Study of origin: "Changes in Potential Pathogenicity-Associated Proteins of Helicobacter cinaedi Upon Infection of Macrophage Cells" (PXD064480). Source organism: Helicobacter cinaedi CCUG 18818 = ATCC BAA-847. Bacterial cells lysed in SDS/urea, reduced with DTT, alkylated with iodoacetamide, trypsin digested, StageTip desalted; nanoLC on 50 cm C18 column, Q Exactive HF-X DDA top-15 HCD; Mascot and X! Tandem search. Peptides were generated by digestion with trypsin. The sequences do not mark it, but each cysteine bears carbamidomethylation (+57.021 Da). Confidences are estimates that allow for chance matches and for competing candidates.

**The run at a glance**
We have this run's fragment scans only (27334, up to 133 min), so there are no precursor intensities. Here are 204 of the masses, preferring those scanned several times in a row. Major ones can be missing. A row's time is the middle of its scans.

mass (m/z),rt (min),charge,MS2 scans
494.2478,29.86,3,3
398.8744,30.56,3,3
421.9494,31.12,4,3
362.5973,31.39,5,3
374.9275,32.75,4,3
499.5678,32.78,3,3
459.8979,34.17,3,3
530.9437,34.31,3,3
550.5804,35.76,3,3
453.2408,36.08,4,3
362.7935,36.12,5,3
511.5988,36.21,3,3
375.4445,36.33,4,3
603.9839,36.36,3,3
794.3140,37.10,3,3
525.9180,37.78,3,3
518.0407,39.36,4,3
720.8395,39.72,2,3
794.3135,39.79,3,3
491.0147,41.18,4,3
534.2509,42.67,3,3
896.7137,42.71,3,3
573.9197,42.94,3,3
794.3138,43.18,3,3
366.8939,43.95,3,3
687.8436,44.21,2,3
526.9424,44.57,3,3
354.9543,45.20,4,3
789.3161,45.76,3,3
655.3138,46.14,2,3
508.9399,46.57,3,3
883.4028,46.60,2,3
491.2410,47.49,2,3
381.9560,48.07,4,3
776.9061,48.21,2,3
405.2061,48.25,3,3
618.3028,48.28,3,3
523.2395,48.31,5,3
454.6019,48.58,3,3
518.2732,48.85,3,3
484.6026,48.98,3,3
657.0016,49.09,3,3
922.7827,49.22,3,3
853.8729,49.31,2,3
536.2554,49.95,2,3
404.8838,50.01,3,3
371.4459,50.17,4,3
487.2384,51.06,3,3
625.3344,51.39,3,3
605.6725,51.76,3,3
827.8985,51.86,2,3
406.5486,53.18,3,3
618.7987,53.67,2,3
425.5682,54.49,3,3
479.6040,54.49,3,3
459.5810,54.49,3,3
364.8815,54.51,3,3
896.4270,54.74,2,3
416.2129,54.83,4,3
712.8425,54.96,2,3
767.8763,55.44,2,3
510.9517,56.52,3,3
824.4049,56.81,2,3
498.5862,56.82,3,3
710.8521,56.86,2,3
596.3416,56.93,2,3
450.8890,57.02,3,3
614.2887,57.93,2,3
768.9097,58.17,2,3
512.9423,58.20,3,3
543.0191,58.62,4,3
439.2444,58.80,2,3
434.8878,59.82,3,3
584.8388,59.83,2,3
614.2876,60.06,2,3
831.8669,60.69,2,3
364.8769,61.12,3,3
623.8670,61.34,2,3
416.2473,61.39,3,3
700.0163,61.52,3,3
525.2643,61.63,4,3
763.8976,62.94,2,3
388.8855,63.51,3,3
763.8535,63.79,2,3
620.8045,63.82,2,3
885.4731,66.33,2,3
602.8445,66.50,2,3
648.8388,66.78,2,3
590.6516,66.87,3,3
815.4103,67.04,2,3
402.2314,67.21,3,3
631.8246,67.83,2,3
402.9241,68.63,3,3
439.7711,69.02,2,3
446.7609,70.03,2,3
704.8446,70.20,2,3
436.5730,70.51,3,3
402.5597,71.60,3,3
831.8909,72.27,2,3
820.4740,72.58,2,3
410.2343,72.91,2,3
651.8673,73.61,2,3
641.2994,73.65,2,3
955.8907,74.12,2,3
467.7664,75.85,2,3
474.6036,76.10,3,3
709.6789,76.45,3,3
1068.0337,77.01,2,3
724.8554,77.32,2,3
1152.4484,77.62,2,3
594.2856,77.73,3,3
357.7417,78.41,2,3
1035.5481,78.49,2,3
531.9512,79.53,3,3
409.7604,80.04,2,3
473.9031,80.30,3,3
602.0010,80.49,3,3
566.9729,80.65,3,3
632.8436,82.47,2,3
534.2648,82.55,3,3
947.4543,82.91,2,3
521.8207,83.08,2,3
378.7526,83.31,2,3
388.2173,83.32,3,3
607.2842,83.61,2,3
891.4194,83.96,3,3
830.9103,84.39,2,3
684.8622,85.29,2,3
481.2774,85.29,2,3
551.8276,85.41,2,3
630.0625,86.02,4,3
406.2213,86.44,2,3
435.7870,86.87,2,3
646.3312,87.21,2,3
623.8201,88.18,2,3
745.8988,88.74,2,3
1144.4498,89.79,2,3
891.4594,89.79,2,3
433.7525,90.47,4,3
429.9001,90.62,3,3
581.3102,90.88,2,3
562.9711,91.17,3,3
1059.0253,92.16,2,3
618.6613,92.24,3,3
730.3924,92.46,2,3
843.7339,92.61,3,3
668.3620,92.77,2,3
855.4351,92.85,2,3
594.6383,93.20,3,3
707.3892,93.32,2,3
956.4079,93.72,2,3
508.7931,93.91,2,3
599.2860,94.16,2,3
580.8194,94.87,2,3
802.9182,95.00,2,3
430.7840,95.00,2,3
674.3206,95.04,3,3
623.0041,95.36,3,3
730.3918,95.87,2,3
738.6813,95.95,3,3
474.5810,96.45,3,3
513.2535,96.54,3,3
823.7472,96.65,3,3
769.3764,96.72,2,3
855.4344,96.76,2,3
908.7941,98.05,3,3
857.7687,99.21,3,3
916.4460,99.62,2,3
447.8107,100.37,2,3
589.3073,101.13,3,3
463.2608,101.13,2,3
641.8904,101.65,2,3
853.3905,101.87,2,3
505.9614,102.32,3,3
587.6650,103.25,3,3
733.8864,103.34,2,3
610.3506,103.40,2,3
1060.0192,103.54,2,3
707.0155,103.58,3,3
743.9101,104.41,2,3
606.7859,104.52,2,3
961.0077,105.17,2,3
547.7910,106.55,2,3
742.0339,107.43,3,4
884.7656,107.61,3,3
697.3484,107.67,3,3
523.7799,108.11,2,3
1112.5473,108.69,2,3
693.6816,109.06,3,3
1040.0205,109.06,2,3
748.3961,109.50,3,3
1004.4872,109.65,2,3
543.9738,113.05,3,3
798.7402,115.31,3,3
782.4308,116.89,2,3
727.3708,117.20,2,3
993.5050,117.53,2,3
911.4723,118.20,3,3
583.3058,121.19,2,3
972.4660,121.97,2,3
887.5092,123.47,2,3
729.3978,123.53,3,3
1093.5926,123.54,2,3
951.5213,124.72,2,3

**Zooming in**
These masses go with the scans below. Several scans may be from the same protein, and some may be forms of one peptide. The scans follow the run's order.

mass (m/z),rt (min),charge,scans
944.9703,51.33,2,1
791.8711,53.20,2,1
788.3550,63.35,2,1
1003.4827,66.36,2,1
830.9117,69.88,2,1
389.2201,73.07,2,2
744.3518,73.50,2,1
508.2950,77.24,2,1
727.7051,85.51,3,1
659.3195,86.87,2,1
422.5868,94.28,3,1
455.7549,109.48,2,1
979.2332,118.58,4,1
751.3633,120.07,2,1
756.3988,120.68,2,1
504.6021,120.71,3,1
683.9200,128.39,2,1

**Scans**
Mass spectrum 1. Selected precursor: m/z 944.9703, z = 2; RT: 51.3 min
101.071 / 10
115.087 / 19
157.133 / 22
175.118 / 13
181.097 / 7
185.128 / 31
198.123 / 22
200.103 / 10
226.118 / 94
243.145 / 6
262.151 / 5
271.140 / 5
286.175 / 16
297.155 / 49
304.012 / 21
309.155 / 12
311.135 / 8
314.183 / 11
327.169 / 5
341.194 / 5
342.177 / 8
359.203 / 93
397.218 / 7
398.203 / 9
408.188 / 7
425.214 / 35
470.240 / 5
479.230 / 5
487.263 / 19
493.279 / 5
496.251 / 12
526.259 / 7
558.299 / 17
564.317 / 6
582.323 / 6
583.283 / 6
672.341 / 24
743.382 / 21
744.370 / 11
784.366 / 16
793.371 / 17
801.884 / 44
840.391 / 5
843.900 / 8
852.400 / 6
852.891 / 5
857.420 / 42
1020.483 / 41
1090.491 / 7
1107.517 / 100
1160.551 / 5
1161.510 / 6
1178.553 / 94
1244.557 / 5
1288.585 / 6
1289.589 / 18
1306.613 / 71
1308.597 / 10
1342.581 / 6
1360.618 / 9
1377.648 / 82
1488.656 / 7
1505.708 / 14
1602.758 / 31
Candidate peptides: {"ALTPQAQASYNANAQPSR via the M+1 peak": "almost certain"}
Source protein: Beta-lactamase (HCBAA847_1261, A0AAI8MNE8)
Fragment assignments: 1107.52: y10, 226.12: internal-PQ, 1178.55: y11, 359.20: y3, 1377.65: y13, 1306.61: y12, 297.16: internal-PQA, 801.88: y15 2+, 857.42: y8, 1020.48: y9, 425.21: internal-PQAQ, 1602.76: y15, 185.13: b2, 672.34: y6, 198.12: internal-PQ-CO, 157.13: a2, 743.38: y7, 487.26: y4, 1289.59: y12-NH3, 558.30: y5, 793.37: y15-NH3 2+, 286.18: b3, 1505.71: y14, 175.12: y1, 496.25: internal-PQAQA, 200.10: internal-QA, 101.07: imm Q, 398.20: internal-TPQA, 1360.62: y13-NH3, 843.90: y16-NH3 2+, 342.18: y3-NH3, 1090.49: y10-NH3, 582.32: b6, 852.40: y16 2+, 564.32: b6-H2O, 583.28: internal-PQAQAS, 470.24: y4-NH3, 1160.55: y11-H2O, 271.14: internal-AQA, 341.19: y3-H2O, 840.39: y8-NH3, 493.28: b5-H2O, 262.15: y2

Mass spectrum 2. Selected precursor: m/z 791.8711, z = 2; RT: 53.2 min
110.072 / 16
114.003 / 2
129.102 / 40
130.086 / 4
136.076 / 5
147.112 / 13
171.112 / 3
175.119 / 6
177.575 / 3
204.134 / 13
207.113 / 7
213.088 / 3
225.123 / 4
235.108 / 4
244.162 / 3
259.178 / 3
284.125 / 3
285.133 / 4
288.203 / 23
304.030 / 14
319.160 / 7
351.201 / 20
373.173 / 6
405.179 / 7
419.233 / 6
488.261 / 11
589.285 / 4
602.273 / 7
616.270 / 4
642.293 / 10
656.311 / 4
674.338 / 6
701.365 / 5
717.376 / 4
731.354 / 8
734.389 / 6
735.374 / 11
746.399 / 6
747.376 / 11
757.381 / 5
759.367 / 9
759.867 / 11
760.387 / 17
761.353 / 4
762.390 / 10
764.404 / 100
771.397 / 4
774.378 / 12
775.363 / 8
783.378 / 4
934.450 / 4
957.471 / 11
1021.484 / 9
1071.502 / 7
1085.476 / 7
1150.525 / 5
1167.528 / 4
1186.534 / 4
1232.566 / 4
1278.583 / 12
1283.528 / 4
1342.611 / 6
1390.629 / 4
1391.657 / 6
Candidate peptides: unidentified

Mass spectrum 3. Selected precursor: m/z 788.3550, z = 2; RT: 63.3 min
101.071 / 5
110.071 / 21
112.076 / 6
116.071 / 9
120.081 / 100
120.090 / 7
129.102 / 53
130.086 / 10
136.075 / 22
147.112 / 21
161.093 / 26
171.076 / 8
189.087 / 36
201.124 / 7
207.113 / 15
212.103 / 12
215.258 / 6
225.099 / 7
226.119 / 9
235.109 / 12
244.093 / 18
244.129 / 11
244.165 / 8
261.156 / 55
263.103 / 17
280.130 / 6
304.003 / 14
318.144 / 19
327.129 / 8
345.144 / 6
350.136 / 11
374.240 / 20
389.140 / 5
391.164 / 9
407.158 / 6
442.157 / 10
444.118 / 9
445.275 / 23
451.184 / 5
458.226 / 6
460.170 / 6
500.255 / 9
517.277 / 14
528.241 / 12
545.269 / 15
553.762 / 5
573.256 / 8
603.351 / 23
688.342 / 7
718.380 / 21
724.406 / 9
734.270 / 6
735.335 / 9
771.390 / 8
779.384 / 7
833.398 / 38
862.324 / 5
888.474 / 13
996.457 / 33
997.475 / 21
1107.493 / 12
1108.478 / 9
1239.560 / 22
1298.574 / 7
Candidate peptides: {"TSFDQYDDGTAINK via the M+1 peak": "almost certain"}
Source protein: NLP/P60 family lipoprotein (HCBAA847_1055, A0AAI8QH23)
Fragment assignments: 120.08: imm F, 261.16: y2, 129.10: y1-H2O, 833.40: y8, 189.09: b2, 996.46: y9, 161.09: a2, 603.35: y6, 445.28: y4, 136.08: imm Y, 1239.56: y11, 147.11: y1, 718.38: y7, 374.24: y3, 318.14: b3-H2O, 244.09: internal-DQ, 263.10: internal-FD, 207.11: internal-SF-CO, 235.11: internal-SF, 1107.49: y10-NH3, 244.13: y2-NH3, 350.14: internal-SFD, 130.09: y1-NH3, 391.16: internal-FDQ, 171.08: b2-H2O, 407.16: internal-DQY, 101.07: imm Q, 553.76: y10-H2O 2+, 451.18: b4

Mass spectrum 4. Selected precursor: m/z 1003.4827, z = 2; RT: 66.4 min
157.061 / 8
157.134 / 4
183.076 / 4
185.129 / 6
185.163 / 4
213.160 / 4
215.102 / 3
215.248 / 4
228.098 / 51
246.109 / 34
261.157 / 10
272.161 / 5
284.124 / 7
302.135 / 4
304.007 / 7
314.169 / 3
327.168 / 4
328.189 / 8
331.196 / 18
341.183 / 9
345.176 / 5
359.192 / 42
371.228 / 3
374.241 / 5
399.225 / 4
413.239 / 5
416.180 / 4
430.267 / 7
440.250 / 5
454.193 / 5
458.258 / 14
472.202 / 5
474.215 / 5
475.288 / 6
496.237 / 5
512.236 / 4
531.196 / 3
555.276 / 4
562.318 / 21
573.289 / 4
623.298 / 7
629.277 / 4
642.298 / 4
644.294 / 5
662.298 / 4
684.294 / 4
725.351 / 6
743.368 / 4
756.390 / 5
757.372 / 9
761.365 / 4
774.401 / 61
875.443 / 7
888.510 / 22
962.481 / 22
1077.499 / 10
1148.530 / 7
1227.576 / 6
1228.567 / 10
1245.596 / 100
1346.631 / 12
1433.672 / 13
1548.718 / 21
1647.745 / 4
Candidate peptides: {"SSALVDSTPADSTPDSTLNK": "almost certain"}
Source protein: Beta-lactamase (HCBAA847_1261, A0AAI8MNE8)
Fragment assignments: 1245.60: y12, 774.40: y7, 228.10: b3-H2O, 359.19: b4, 246.11: b3, 962.48: y9, 562.32: y5, 1548.72: y15, 331.20: a4, 458.26: b5, 1433.67: y14, 1346.63: y13, 261.16: y2, 1077.50: y10, 1228.57: y12-NH3, 757.37: y7-NH3, 341.18: b4-H2O, 328.19: internal-LVD, 157.06: b2-H2O, 284.12: internal-PAD, 430.27: a5, 875.44: y8, 623.30: y12 2+, 1148.53: y11, 185.13: internal-AL, 475.29: y4, 1227.58: y12-H2O, 374.24: y3, 440.25: b5-H2O, 756.39: y7-H2O, 272.16: internal-SAL, 472.20: internal-PADST, 743.37: b8-H2O, 642.30: b7-H2O, 1647.75: y16, 555.28: b6-H2O, 573.29: b6, 761.37: b8, 213.16: internal-LV, 157.13: internal-AL-CO, 399.23: internal-ALVD, 302.14: internal-VDS, 185.16: internal-LV-CO, 371.23: internal-SALV, 215.10: internal-VD

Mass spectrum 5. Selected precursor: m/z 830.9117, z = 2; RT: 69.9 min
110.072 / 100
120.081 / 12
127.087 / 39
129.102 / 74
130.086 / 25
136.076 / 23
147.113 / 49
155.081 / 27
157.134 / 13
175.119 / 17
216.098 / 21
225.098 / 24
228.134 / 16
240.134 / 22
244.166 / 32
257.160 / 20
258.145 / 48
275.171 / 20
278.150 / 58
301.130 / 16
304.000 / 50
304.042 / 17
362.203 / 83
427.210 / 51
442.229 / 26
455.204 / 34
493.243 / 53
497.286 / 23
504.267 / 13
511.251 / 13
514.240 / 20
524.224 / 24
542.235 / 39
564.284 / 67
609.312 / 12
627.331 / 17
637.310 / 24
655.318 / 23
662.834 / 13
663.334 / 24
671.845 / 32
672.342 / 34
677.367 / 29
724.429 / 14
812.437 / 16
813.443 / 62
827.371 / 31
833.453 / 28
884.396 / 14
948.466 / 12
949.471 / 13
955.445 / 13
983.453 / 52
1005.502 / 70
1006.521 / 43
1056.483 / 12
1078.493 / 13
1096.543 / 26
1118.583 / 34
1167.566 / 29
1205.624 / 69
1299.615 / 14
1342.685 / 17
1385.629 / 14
Candidate peptides: {"GPYHSIGDGVIAMSQK via the M+1 peak": "almost certain"}
Source protein: DUF374 domain-containing protein (HCBAA847_2129, A0AAI8QI00)
Fragment assignments: 110.07: imm H, 362.20: y3, 129.10: y1-H2O, 1005.50: y10, 1205.62: y12, 564.28: y5, 493.24: y4, 983.45: b10, 427.21: a4, 147.11: y1, 258.15: y2-NH3, 542.24: b5, 127.09: a2, 455.20: b4, 672.34: y13 2+ iso1, 1118.58: y11, 671.85: y13 2+, 827.37: b8, 677.37: y6, 1167.57: b12, 833.45: y8, 155.08: b2, 1096.54: b11, 130.09: y1-NH3, 225.10: internal-HS, 524.22: b5-H2O, 637.31: b6-H2O, 663.33: y13-NH3 2+, 655.32: b6, 136.08: imm Y, 216.10: internal-SQ, 514.24: a5, 257.16: y2-H2O, 275.17: y2, 1342.69: y13, 301.13: internal-YH, 884.40: b9, 1385.63: b14, 662.83: y13-H2O 2+, 949.47: y9 iso1, 948.47: y9

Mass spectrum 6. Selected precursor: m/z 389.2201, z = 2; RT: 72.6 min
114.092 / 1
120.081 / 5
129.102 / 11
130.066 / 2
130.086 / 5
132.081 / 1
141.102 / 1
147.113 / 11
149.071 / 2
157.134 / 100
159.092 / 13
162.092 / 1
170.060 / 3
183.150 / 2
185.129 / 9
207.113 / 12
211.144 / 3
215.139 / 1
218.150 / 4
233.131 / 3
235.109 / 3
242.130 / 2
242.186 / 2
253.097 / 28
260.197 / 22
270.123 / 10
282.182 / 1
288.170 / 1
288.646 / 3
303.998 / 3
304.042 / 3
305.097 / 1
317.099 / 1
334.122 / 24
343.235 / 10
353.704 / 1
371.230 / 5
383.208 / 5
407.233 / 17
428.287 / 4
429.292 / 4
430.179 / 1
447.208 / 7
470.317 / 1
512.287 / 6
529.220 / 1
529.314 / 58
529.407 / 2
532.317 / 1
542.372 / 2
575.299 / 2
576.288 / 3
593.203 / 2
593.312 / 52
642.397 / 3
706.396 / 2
Candidate peptides: not identified

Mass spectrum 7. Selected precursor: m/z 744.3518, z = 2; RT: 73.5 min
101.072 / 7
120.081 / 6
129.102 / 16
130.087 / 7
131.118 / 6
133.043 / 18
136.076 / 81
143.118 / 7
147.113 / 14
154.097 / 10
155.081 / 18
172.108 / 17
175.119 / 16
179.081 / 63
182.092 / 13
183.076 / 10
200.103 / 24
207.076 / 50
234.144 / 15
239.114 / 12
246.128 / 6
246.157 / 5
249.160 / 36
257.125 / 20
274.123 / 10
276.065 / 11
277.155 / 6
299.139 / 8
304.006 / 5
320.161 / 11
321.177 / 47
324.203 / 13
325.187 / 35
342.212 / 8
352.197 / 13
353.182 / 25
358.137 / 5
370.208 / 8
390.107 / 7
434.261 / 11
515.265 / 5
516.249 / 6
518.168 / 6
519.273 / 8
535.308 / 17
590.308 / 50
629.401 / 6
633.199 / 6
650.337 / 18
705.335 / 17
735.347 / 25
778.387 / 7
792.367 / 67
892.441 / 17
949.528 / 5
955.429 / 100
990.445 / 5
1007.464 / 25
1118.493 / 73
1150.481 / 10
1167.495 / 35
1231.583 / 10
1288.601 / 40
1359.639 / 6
Candidate peptides: {"QAGLYYSDACLAR": "almost certain"}
Source protein: Beta-lactamase (HCBAA847_1261, A0AAI8MNE8)
Fragment assignments: 955.43: y8, 136.08: imm Y, 1118.49: y9, 792.37: y7, 590.31: y5, 1288.60: y11, 249.16: internal-LY-CO, 735.35: precursor-H2O 2+, 353.18: b4-NH3, 200.10: b2, 257.13: b3, 133.04: imm C(cam), 172.11: a2, 705.34: y6, 175.12: y1, 182.09: b2-H2O, 352.20: b4-H2O, 239.11: b3-H2O, 183.08: b2-NH3, 274.12: internal-CL, 1231.58: y10, 342.21: y3-NH3, 370.21: b4, 519.27: y4, 101.07: a1, 277.16: internal-LY, 1359.64: y12, 516.25: b5-NH3, 246.13: internal-CL-CO, 246.16: y2, 515.27: b5-H2O

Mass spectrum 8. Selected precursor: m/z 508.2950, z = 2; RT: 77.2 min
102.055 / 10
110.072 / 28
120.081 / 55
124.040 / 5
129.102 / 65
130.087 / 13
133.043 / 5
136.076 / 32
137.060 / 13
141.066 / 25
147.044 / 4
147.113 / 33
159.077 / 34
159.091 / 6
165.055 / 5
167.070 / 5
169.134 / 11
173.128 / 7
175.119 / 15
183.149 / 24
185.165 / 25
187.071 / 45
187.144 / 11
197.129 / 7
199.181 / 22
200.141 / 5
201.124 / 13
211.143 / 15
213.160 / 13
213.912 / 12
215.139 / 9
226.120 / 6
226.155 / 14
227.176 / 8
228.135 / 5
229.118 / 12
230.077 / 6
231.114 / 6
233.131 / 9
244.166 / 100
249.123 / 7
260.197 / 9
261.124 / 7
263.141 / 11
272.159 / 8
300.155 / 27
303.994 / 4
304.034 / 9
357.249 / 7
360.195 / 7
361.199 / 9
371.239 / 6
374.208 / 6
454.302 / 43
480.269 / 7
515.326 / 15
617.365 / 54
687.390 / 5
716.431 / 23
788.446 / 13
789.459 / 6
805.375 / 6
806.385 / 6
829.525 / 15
Candidate peptides: {"GELVYPLPK": "almost certain"}
Source protein: Uracil-DNA glycosylase (ung, A0AAI8QH89)
Fragment assignments: 244.17: y2, 129.10: y1-H2O, 617.37: y5, 187.07: b2, 454.30: y4, 159.08: a2, 147.11: y1, 136.08: imm Y, 300.16: b3, 185.17: internal-LV-CO, 183.15: internal-PL-CO, 716.43: y6, 829.53: y7, 211.14: internal-PL, 226.16: y2-H2O, 130.09: y1-NH3, 213.16: internal-LV, 263.14: internal-VY, 102.06: imm E, 233.13: internal-YP-CO, 272.16: a3, 261.12: internal-YP, 357.25: y3, 374.21: internal-YPL

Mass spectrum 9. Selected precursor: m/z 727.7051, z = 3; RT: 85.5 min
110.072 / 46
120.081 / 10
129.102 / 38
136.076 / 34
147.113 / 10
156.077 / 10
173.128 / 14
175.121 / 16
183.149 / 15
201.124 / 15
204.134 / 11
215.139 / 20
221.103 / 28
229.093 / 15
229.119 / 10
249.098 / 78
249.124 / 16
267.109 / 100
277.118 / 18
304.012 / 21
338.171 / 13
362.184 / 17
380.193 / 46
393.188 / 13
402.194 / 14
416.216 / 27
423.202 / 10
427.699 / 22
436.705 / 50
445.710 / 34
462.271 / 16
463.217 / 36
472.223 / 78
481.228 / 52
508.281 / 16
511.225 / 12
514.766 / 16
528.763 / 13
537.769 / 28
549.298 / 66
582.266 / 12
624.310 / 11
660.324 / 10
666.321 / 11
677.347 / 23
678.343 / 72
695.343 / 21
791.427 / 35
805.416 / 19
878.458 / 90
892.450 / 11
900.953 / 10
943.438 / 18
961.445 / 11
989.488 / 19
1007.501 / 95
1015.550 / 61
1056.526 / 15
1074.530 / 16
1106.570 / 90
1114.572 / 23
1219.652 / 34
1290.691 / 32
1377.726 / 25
Candidate peptides: no reliable match

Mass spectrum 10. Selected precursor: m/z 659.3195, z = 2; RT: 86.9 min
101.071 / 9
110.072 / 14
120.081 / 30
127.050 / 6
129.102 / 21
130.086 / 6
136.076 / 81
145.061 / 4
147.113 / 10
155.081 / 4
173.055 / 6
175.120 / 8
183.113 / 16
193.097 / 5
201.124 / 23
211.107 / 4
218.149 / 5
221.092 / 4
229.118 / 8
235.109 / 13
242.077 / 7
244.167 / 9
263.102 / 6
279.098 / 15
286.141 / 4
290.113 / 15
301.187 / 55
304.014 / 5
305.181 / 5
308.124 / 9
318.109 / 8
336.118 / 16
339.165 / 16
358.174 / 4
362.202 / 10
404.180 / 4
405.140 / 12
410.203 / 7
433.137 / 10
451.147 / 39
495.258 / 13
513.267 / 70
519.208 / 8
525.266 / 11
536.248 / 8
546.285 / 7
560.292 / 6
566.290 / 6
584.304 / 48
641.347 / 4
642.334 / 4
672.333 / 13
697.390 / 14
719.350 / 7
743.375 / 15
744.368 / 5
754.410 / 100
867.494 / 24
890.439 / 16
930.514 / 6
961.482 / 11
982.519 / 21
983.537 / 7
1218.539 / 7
Candidate peptides: {"N(+0.98)GYDIGIAPDGPK": "almost certain"}
Source protein: DUF374 domain-containing protein (HCBAA847_2129, A0AAI8QI00)
Fragment assignments: 754.41: y8, 136.08: imm Y, 513.27: y5, 301.19: y3, 584.30: y6, 451.15: b4, 867.49: y9, 201.12: internal-DI-CO, 129.10: y1-H2O, 982.52: y10, 336.12: b3, 279.10: internal-YD, 697.39: y7, 495.26: y5-H2O, 433.14: b4-H2O, 147.11: y1, 244.17: y2, 308.12: a3, 318.11: b3-H2O, 229.12: internal-DI, 130.09: y1-NH3, 173.06: b2, 566.29: y6-H2O, 193.10: internal-GY-CO, 221.09: internal-GY, 145.06: a2, 286.14: internal-DIG, 155.08: internal-GP

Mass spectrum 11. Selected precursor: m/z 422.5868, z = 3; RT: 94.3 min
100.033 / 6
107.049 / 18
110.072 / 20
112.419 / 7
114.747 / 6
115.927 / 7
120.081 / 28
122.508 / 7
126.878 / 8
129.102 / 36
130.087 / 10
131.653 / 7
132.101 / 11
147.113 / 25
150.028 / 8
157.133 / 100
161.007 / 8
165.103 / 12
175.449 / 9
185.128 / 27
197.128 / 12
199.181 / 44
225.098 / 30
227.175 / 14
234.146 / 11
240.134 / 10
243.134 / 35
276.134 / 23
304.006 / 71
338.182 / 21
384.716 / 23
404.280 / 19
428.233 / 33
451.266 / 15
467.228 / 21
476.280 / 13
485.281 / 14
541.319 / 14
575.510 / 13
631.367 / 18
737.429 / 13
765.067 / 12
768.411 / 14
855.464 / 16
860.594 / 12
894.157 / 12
Candidate peptides: {"ALLLSHLEKEL": "almost certain"}
Source protein: DUF374 domain-containing protein (HCBAA847_2129, A0AAI8QI00)
Fragment assignments: 157.13: a2, 243.13: y2-H2O, 428.23: y7 2+, 185.13: b2, 384.72: y6 2+, 467.23: internal-SHLE, 338.18: internal-LSH, 110.07: imm H, 631.37: y5, 855.46: y7, 451.27: internal-LLSH, 541.32: y9 2+, 132.10: y1

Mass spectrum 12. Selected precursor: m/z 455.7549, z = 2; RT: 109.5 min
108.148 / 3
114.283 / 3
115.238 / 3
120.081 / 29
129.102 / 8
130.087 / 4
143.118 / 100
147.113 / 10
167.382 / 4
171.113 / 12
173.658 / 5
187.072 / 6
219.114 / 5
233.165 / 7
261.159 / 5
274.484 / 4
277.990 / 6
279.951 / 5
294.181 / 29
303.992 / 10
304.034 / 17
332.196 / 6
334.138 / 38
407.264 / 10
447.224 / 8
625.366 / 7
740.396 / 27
Candidate peptides: {"GLDAFLFK": "almost certain"}
Source protein: NLP/P60 family lipoprotein (HCBAA847_1055, A0AAI8QH23)
Fragment assignments: 143.12: a2, 334.14: internal-DAF, 294.18: y2, 120.08: imm F, 740.40: y6, 171.11: b2, 407.26: y3, 147.11: y1, 447.22: internal-LDAF, 129.10: y1-H2O, 625.37: y5, 233.17: internal-FL-CO, 332.20: internal-AFL, 187.07: internal-DA, 261.16: internal-FL, 219.11: internal-AF, 130.09: y1-NH3

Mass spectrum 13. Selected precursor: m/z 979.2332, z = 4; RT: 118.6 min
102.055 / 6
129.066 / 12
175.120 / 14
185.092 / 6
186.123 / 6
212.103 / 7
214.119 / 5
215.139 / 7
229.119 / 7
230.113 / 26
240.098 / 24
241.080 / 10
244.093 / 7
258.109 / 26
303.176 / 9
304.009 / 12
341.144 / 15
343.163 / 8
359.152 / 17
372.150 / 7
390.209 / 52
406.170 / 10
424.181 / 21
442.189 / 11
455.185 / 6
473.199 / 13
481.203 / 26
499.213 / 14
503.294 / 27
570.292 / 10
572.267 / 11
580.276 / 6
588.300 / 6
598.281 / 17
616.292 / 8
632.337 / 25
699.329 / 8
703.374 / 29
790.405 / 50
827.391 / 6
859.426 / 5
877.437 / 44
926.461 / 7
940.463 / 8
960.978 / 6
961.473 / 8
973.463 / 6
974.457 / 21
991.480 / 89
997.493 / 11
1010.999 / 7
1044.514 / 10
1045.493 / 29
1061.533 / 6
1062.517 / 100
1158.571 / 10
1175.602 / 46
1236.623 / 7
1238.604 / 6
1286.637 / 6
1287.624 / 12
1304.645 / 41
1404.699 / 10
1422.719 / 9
Candidate peptides: not identified

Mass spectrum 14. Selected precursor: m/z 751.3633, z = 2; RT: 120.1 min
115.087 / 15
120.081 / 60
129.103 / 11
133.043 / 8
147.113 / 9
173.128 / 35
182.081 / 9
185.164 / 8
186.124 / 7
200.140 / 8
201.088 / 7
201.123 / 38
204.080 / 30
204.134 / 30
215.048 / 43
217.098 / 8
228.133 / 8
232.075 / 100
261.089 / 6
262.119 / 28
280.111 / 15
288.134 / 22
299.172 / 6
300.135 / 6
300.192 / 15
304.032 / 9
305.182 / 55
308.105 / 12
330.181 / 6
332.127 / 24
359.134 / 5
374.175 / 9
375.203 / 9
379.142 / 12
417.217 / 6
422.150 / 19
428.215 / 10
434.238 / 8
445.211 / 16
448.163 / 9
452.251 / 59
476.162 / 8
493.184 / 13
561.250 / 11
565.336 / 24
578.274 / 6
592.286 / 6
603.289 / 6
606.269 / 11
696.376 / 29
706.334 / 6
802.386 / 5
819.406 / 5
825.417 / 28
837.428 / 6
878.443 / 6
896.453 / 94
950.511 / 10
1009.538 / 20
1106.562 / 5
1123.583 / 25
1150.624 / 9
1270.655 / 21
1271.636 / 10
Candidate peptides: {"ACFNIAEMLFTGK": "almost certain"}
Source protein: Beta-lactamase (HCBAA847_1261, A0AAI8MNE8)
Fragment assignments: 232.08: b2, 896.45: y8, 120.08: imm F, 452.25: y4, 305.18: y3, 204.13: y2, 204.08: a2, 696.38: y6, 825.42: y7, 262.12: internal-FN, 1123.58: y10, 332.13: internal-AEM, 565.34: y5, 1270.66: y11, 1009.54: y9, 422.15: internal-CFN, 445.21: internal-IAEM, 280.11: internal-CF-CO, 493.18: b4, 379.14: b3, 308.11: internal-CF, 129.10: y1-H2O, 606.27: b5, 428.22: internal-NIAE, 375.20: internal-FNI, 374.18: internal-EML, 147.11: y1, 434.24: y4-H2O, 476.16: b4-NH3, 200.14: internal-NI-CO, 228.13: internal-NI, 133.04: imm C(cam), 201.09: internal-AE, 186.12: y2-H2O, 878.44: y8-H2O, 261.09: internal-EM, 578.27: a5, 299.17: internal-NIA, 1106.56: y10-NH3

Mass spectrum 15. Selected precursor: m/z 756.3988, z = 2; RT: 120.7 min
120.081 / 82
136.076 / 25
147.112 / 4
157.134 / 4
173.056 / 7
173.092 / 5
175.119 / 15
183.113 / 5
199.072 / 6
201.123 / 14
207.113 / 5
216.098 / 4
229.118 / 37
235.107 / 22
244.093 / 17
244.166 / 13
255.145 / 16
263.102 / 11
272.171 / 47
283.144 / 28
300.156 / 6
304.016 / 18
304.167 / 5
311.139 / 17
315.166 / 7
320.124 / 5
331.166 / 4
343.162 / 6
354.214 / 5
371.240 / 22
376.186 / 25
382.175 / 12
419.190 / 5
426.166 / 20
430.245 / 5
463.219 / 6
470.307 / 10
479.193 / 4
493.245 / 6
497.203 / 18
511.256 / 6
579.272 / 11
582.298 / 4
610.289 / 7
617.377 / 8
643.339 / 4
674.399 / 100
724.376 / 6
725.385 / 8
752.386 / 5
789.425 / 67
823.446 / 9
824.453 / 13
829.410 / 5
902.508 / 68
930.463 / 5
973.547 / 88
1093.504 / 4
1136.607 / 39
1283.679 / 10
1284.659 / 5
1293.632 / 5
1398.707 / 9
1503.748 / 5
Candidate peptides: {"IDFYALDGFVVPR": "almost certain"}
Source protein: DUF374 domain-containing protein (HCBAA847_2129, A0AAI8QI00)
Fragment assignments: 674.40: y6, 973.55: y9, 120.08: imm F, 902.51: y8, 789.43: y7, 272.17: y2, 1136.61: y10, 229.12: b2, 283.14: internal-FY-CO, 376.19: b3, 136.08: imm Y, 235.11: internal-YA, 371.24: y3, 426.17: internal-DFY, 497.20: internal-DFYA, 311.14: internal-FY, 255.15: y2-NH3, 175.12: y1, 201.12: a2, 382.18: internal-FYA, 263.10: internal-DF, 470.31: y4, 1283.68: y11, 1398.71: y12, 617.38: y5, 173.06: internal-DG, 610.29: b5, 300.16: internal-ALD, 463.22: internal-YALD, 304.17: internal-GFV, 419.19: internal-DGFV, 320.12: internal-DGF, 207.11: internal-YA-CO, 354.21: y3-NH3
Probable second peptide in the scan: EADFTSLPLSLYTHLPFCR, charge 3, m/z 756.38; its peaks: 579.27: y4, 829.41: y6, 930.46: y7, 1293.63: y10

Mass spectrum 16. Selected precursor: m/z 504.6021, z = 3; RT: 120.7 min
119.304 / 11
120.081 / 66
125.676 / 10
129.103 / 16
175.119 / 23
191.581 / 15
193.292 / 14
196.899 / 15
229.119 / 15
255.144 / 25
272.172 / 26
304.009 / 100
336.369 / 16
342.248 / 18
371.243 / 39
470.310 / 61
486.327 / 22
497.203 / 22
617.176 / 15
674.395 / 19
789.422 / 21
The same neutral mass as scan 15, in a different charge state and at about the same time. Shared peaks include that scan's b2, y1, y2, y3, y4, y6 and y7.
Candidate peptides: {"IDFYALDGFVVPR": "almost certain"}
Source protein: DUF374 domain-containing protein (HCBAA847_2129, A0AAI8QI00)
Fragment assignments: 120.08: imm F, 470.31: y4, 371.24: y3, 272.17: y2, 255.14: y2-NH3, 175.12: y1, 497.20: internal-DFYA, 789.42: y7, 674.40: y6, 229.12: b2

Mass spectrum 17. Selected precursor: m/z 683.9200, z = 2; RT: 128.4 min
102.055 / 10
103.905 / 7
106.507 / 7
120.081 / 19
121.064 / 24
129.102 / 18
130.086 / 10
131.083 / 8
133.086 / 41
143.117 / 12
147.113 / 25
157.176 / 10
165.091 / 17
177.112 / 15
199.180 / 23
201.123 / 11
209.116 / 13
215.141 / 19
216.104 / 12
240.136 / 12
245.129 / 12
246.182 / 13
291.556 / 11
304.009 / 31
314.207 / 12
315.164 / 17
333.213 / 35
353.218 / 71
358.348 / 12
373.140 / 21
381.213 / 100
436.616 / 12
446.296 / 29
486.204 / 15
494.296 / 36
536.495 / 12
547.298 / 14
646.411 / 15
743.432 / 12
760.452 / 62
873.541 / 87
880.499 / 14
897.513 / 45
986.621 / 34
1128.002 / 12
Candidate peptides: {"(-17.03)-QGVLLLNSILSVK": "almost certain"}
Source protein: Uracil-DNA glycosylase (ung, A0AAI8QH89)
Fragment assignments: 381.21: b4, 873.54: y8, 353.22: a4, 760.45: y7, 494.30: b5, 333.21: y3, 986.62: y9, 446.30: y4, 147.11: y1, 129.10: y1-H2O, 315.16: internal-LNS, 646.41: y6, 246.18: y2, 743.43: y7-NH3, 240.14: a3, 314.21: internal-SIL, 201.12: internal-SI, 130.09: y1-NH3

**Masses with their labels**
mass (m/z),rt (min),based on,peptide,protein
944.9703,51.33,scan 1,ALTPQAQASYNANAQPSR via the M+1 peak,Beta-lactamase (A0AAI8MNE8)
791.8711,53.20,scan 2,unknown,-
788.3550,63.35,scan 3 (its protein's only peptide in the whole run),TSFDQYDDGTAINK via the M+1 peak,NLP/P60 family lipoprotein (A0AAI8QH23) (rests on one peptide)
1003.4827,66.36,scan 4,SSALVDSTPADSTPDSTLNK,Beta-lactamase (A0AAI8MNE8)
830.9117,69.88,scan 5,GPYHSIGDGVIAMSQK via the M+1 peak,DUF374 domain-containing protein (A0AAI8QI00)
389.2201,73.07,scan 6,unknown,-
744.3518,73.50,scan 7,QAGLYYSDACLAR,Beta-lactamase (A0AAI8MNE8)
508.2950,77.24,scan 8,GELVYPLPK,ung
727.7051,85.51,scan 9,unknown,-
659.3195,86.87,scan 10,N(+0.98)GYDIGIAPDGPK,DUF374 domain-containing protein (A0AAI8QI00)
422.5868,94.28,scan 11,ALLLSHLEKEL,DUF374 domain-containing protein (A0AAI8QI00)
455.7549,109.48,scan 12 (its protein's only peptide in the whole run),GLDAFLFK,NLP/P60 family lipoprotein (A0AAI8QH23) (rests on one peptide)
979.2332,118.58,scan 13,unknown,-
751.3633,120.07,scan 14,ACFNIAEMLFTGK,Beta-lactamase (A0AAI8MNE8)
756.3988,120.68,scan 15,IDFYALDGFVVPR,DUF374 domain-containing protein (A0AAI8QI00)
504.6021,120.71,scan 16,IDFYALDGFVVPR,DUF374 domain-containing protein (A0AAI8QI00)
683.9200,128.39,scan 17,(-17.03)-QGVLLLNSILSVK,ung

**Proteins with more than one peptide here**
- Scans 1, 4, 7 and 14: 4 peptides of Beta-lactamase (HCBAA847_1261, A0AAI8MNE8). These scans cover residues 52-71, 98-115, 239-251 and 255-267 of its 303 residues.
- Scans 3 and 12: 2 peptides of NLP/P60 family lipoprotein (HCBAA847_1055, A0AAI8QH23). These scans cover residues 54-61 and 165-178 of its 242 residues.
- Scans 5, 10, 11, 15 and 16: 4 peptides of DUF374 domain-containing protein (HCBAA847_2129, A0AAI8QI00). These scans cover residues 124-152, 185-197 and 206-216 of its 216 residues.
- Scans 8 and 17: 2 peptides of Uracil-DNA glycosylase (ung, A0AAI8QH89). These scans cover residues 41-49 and 131-143 of its 236 residues.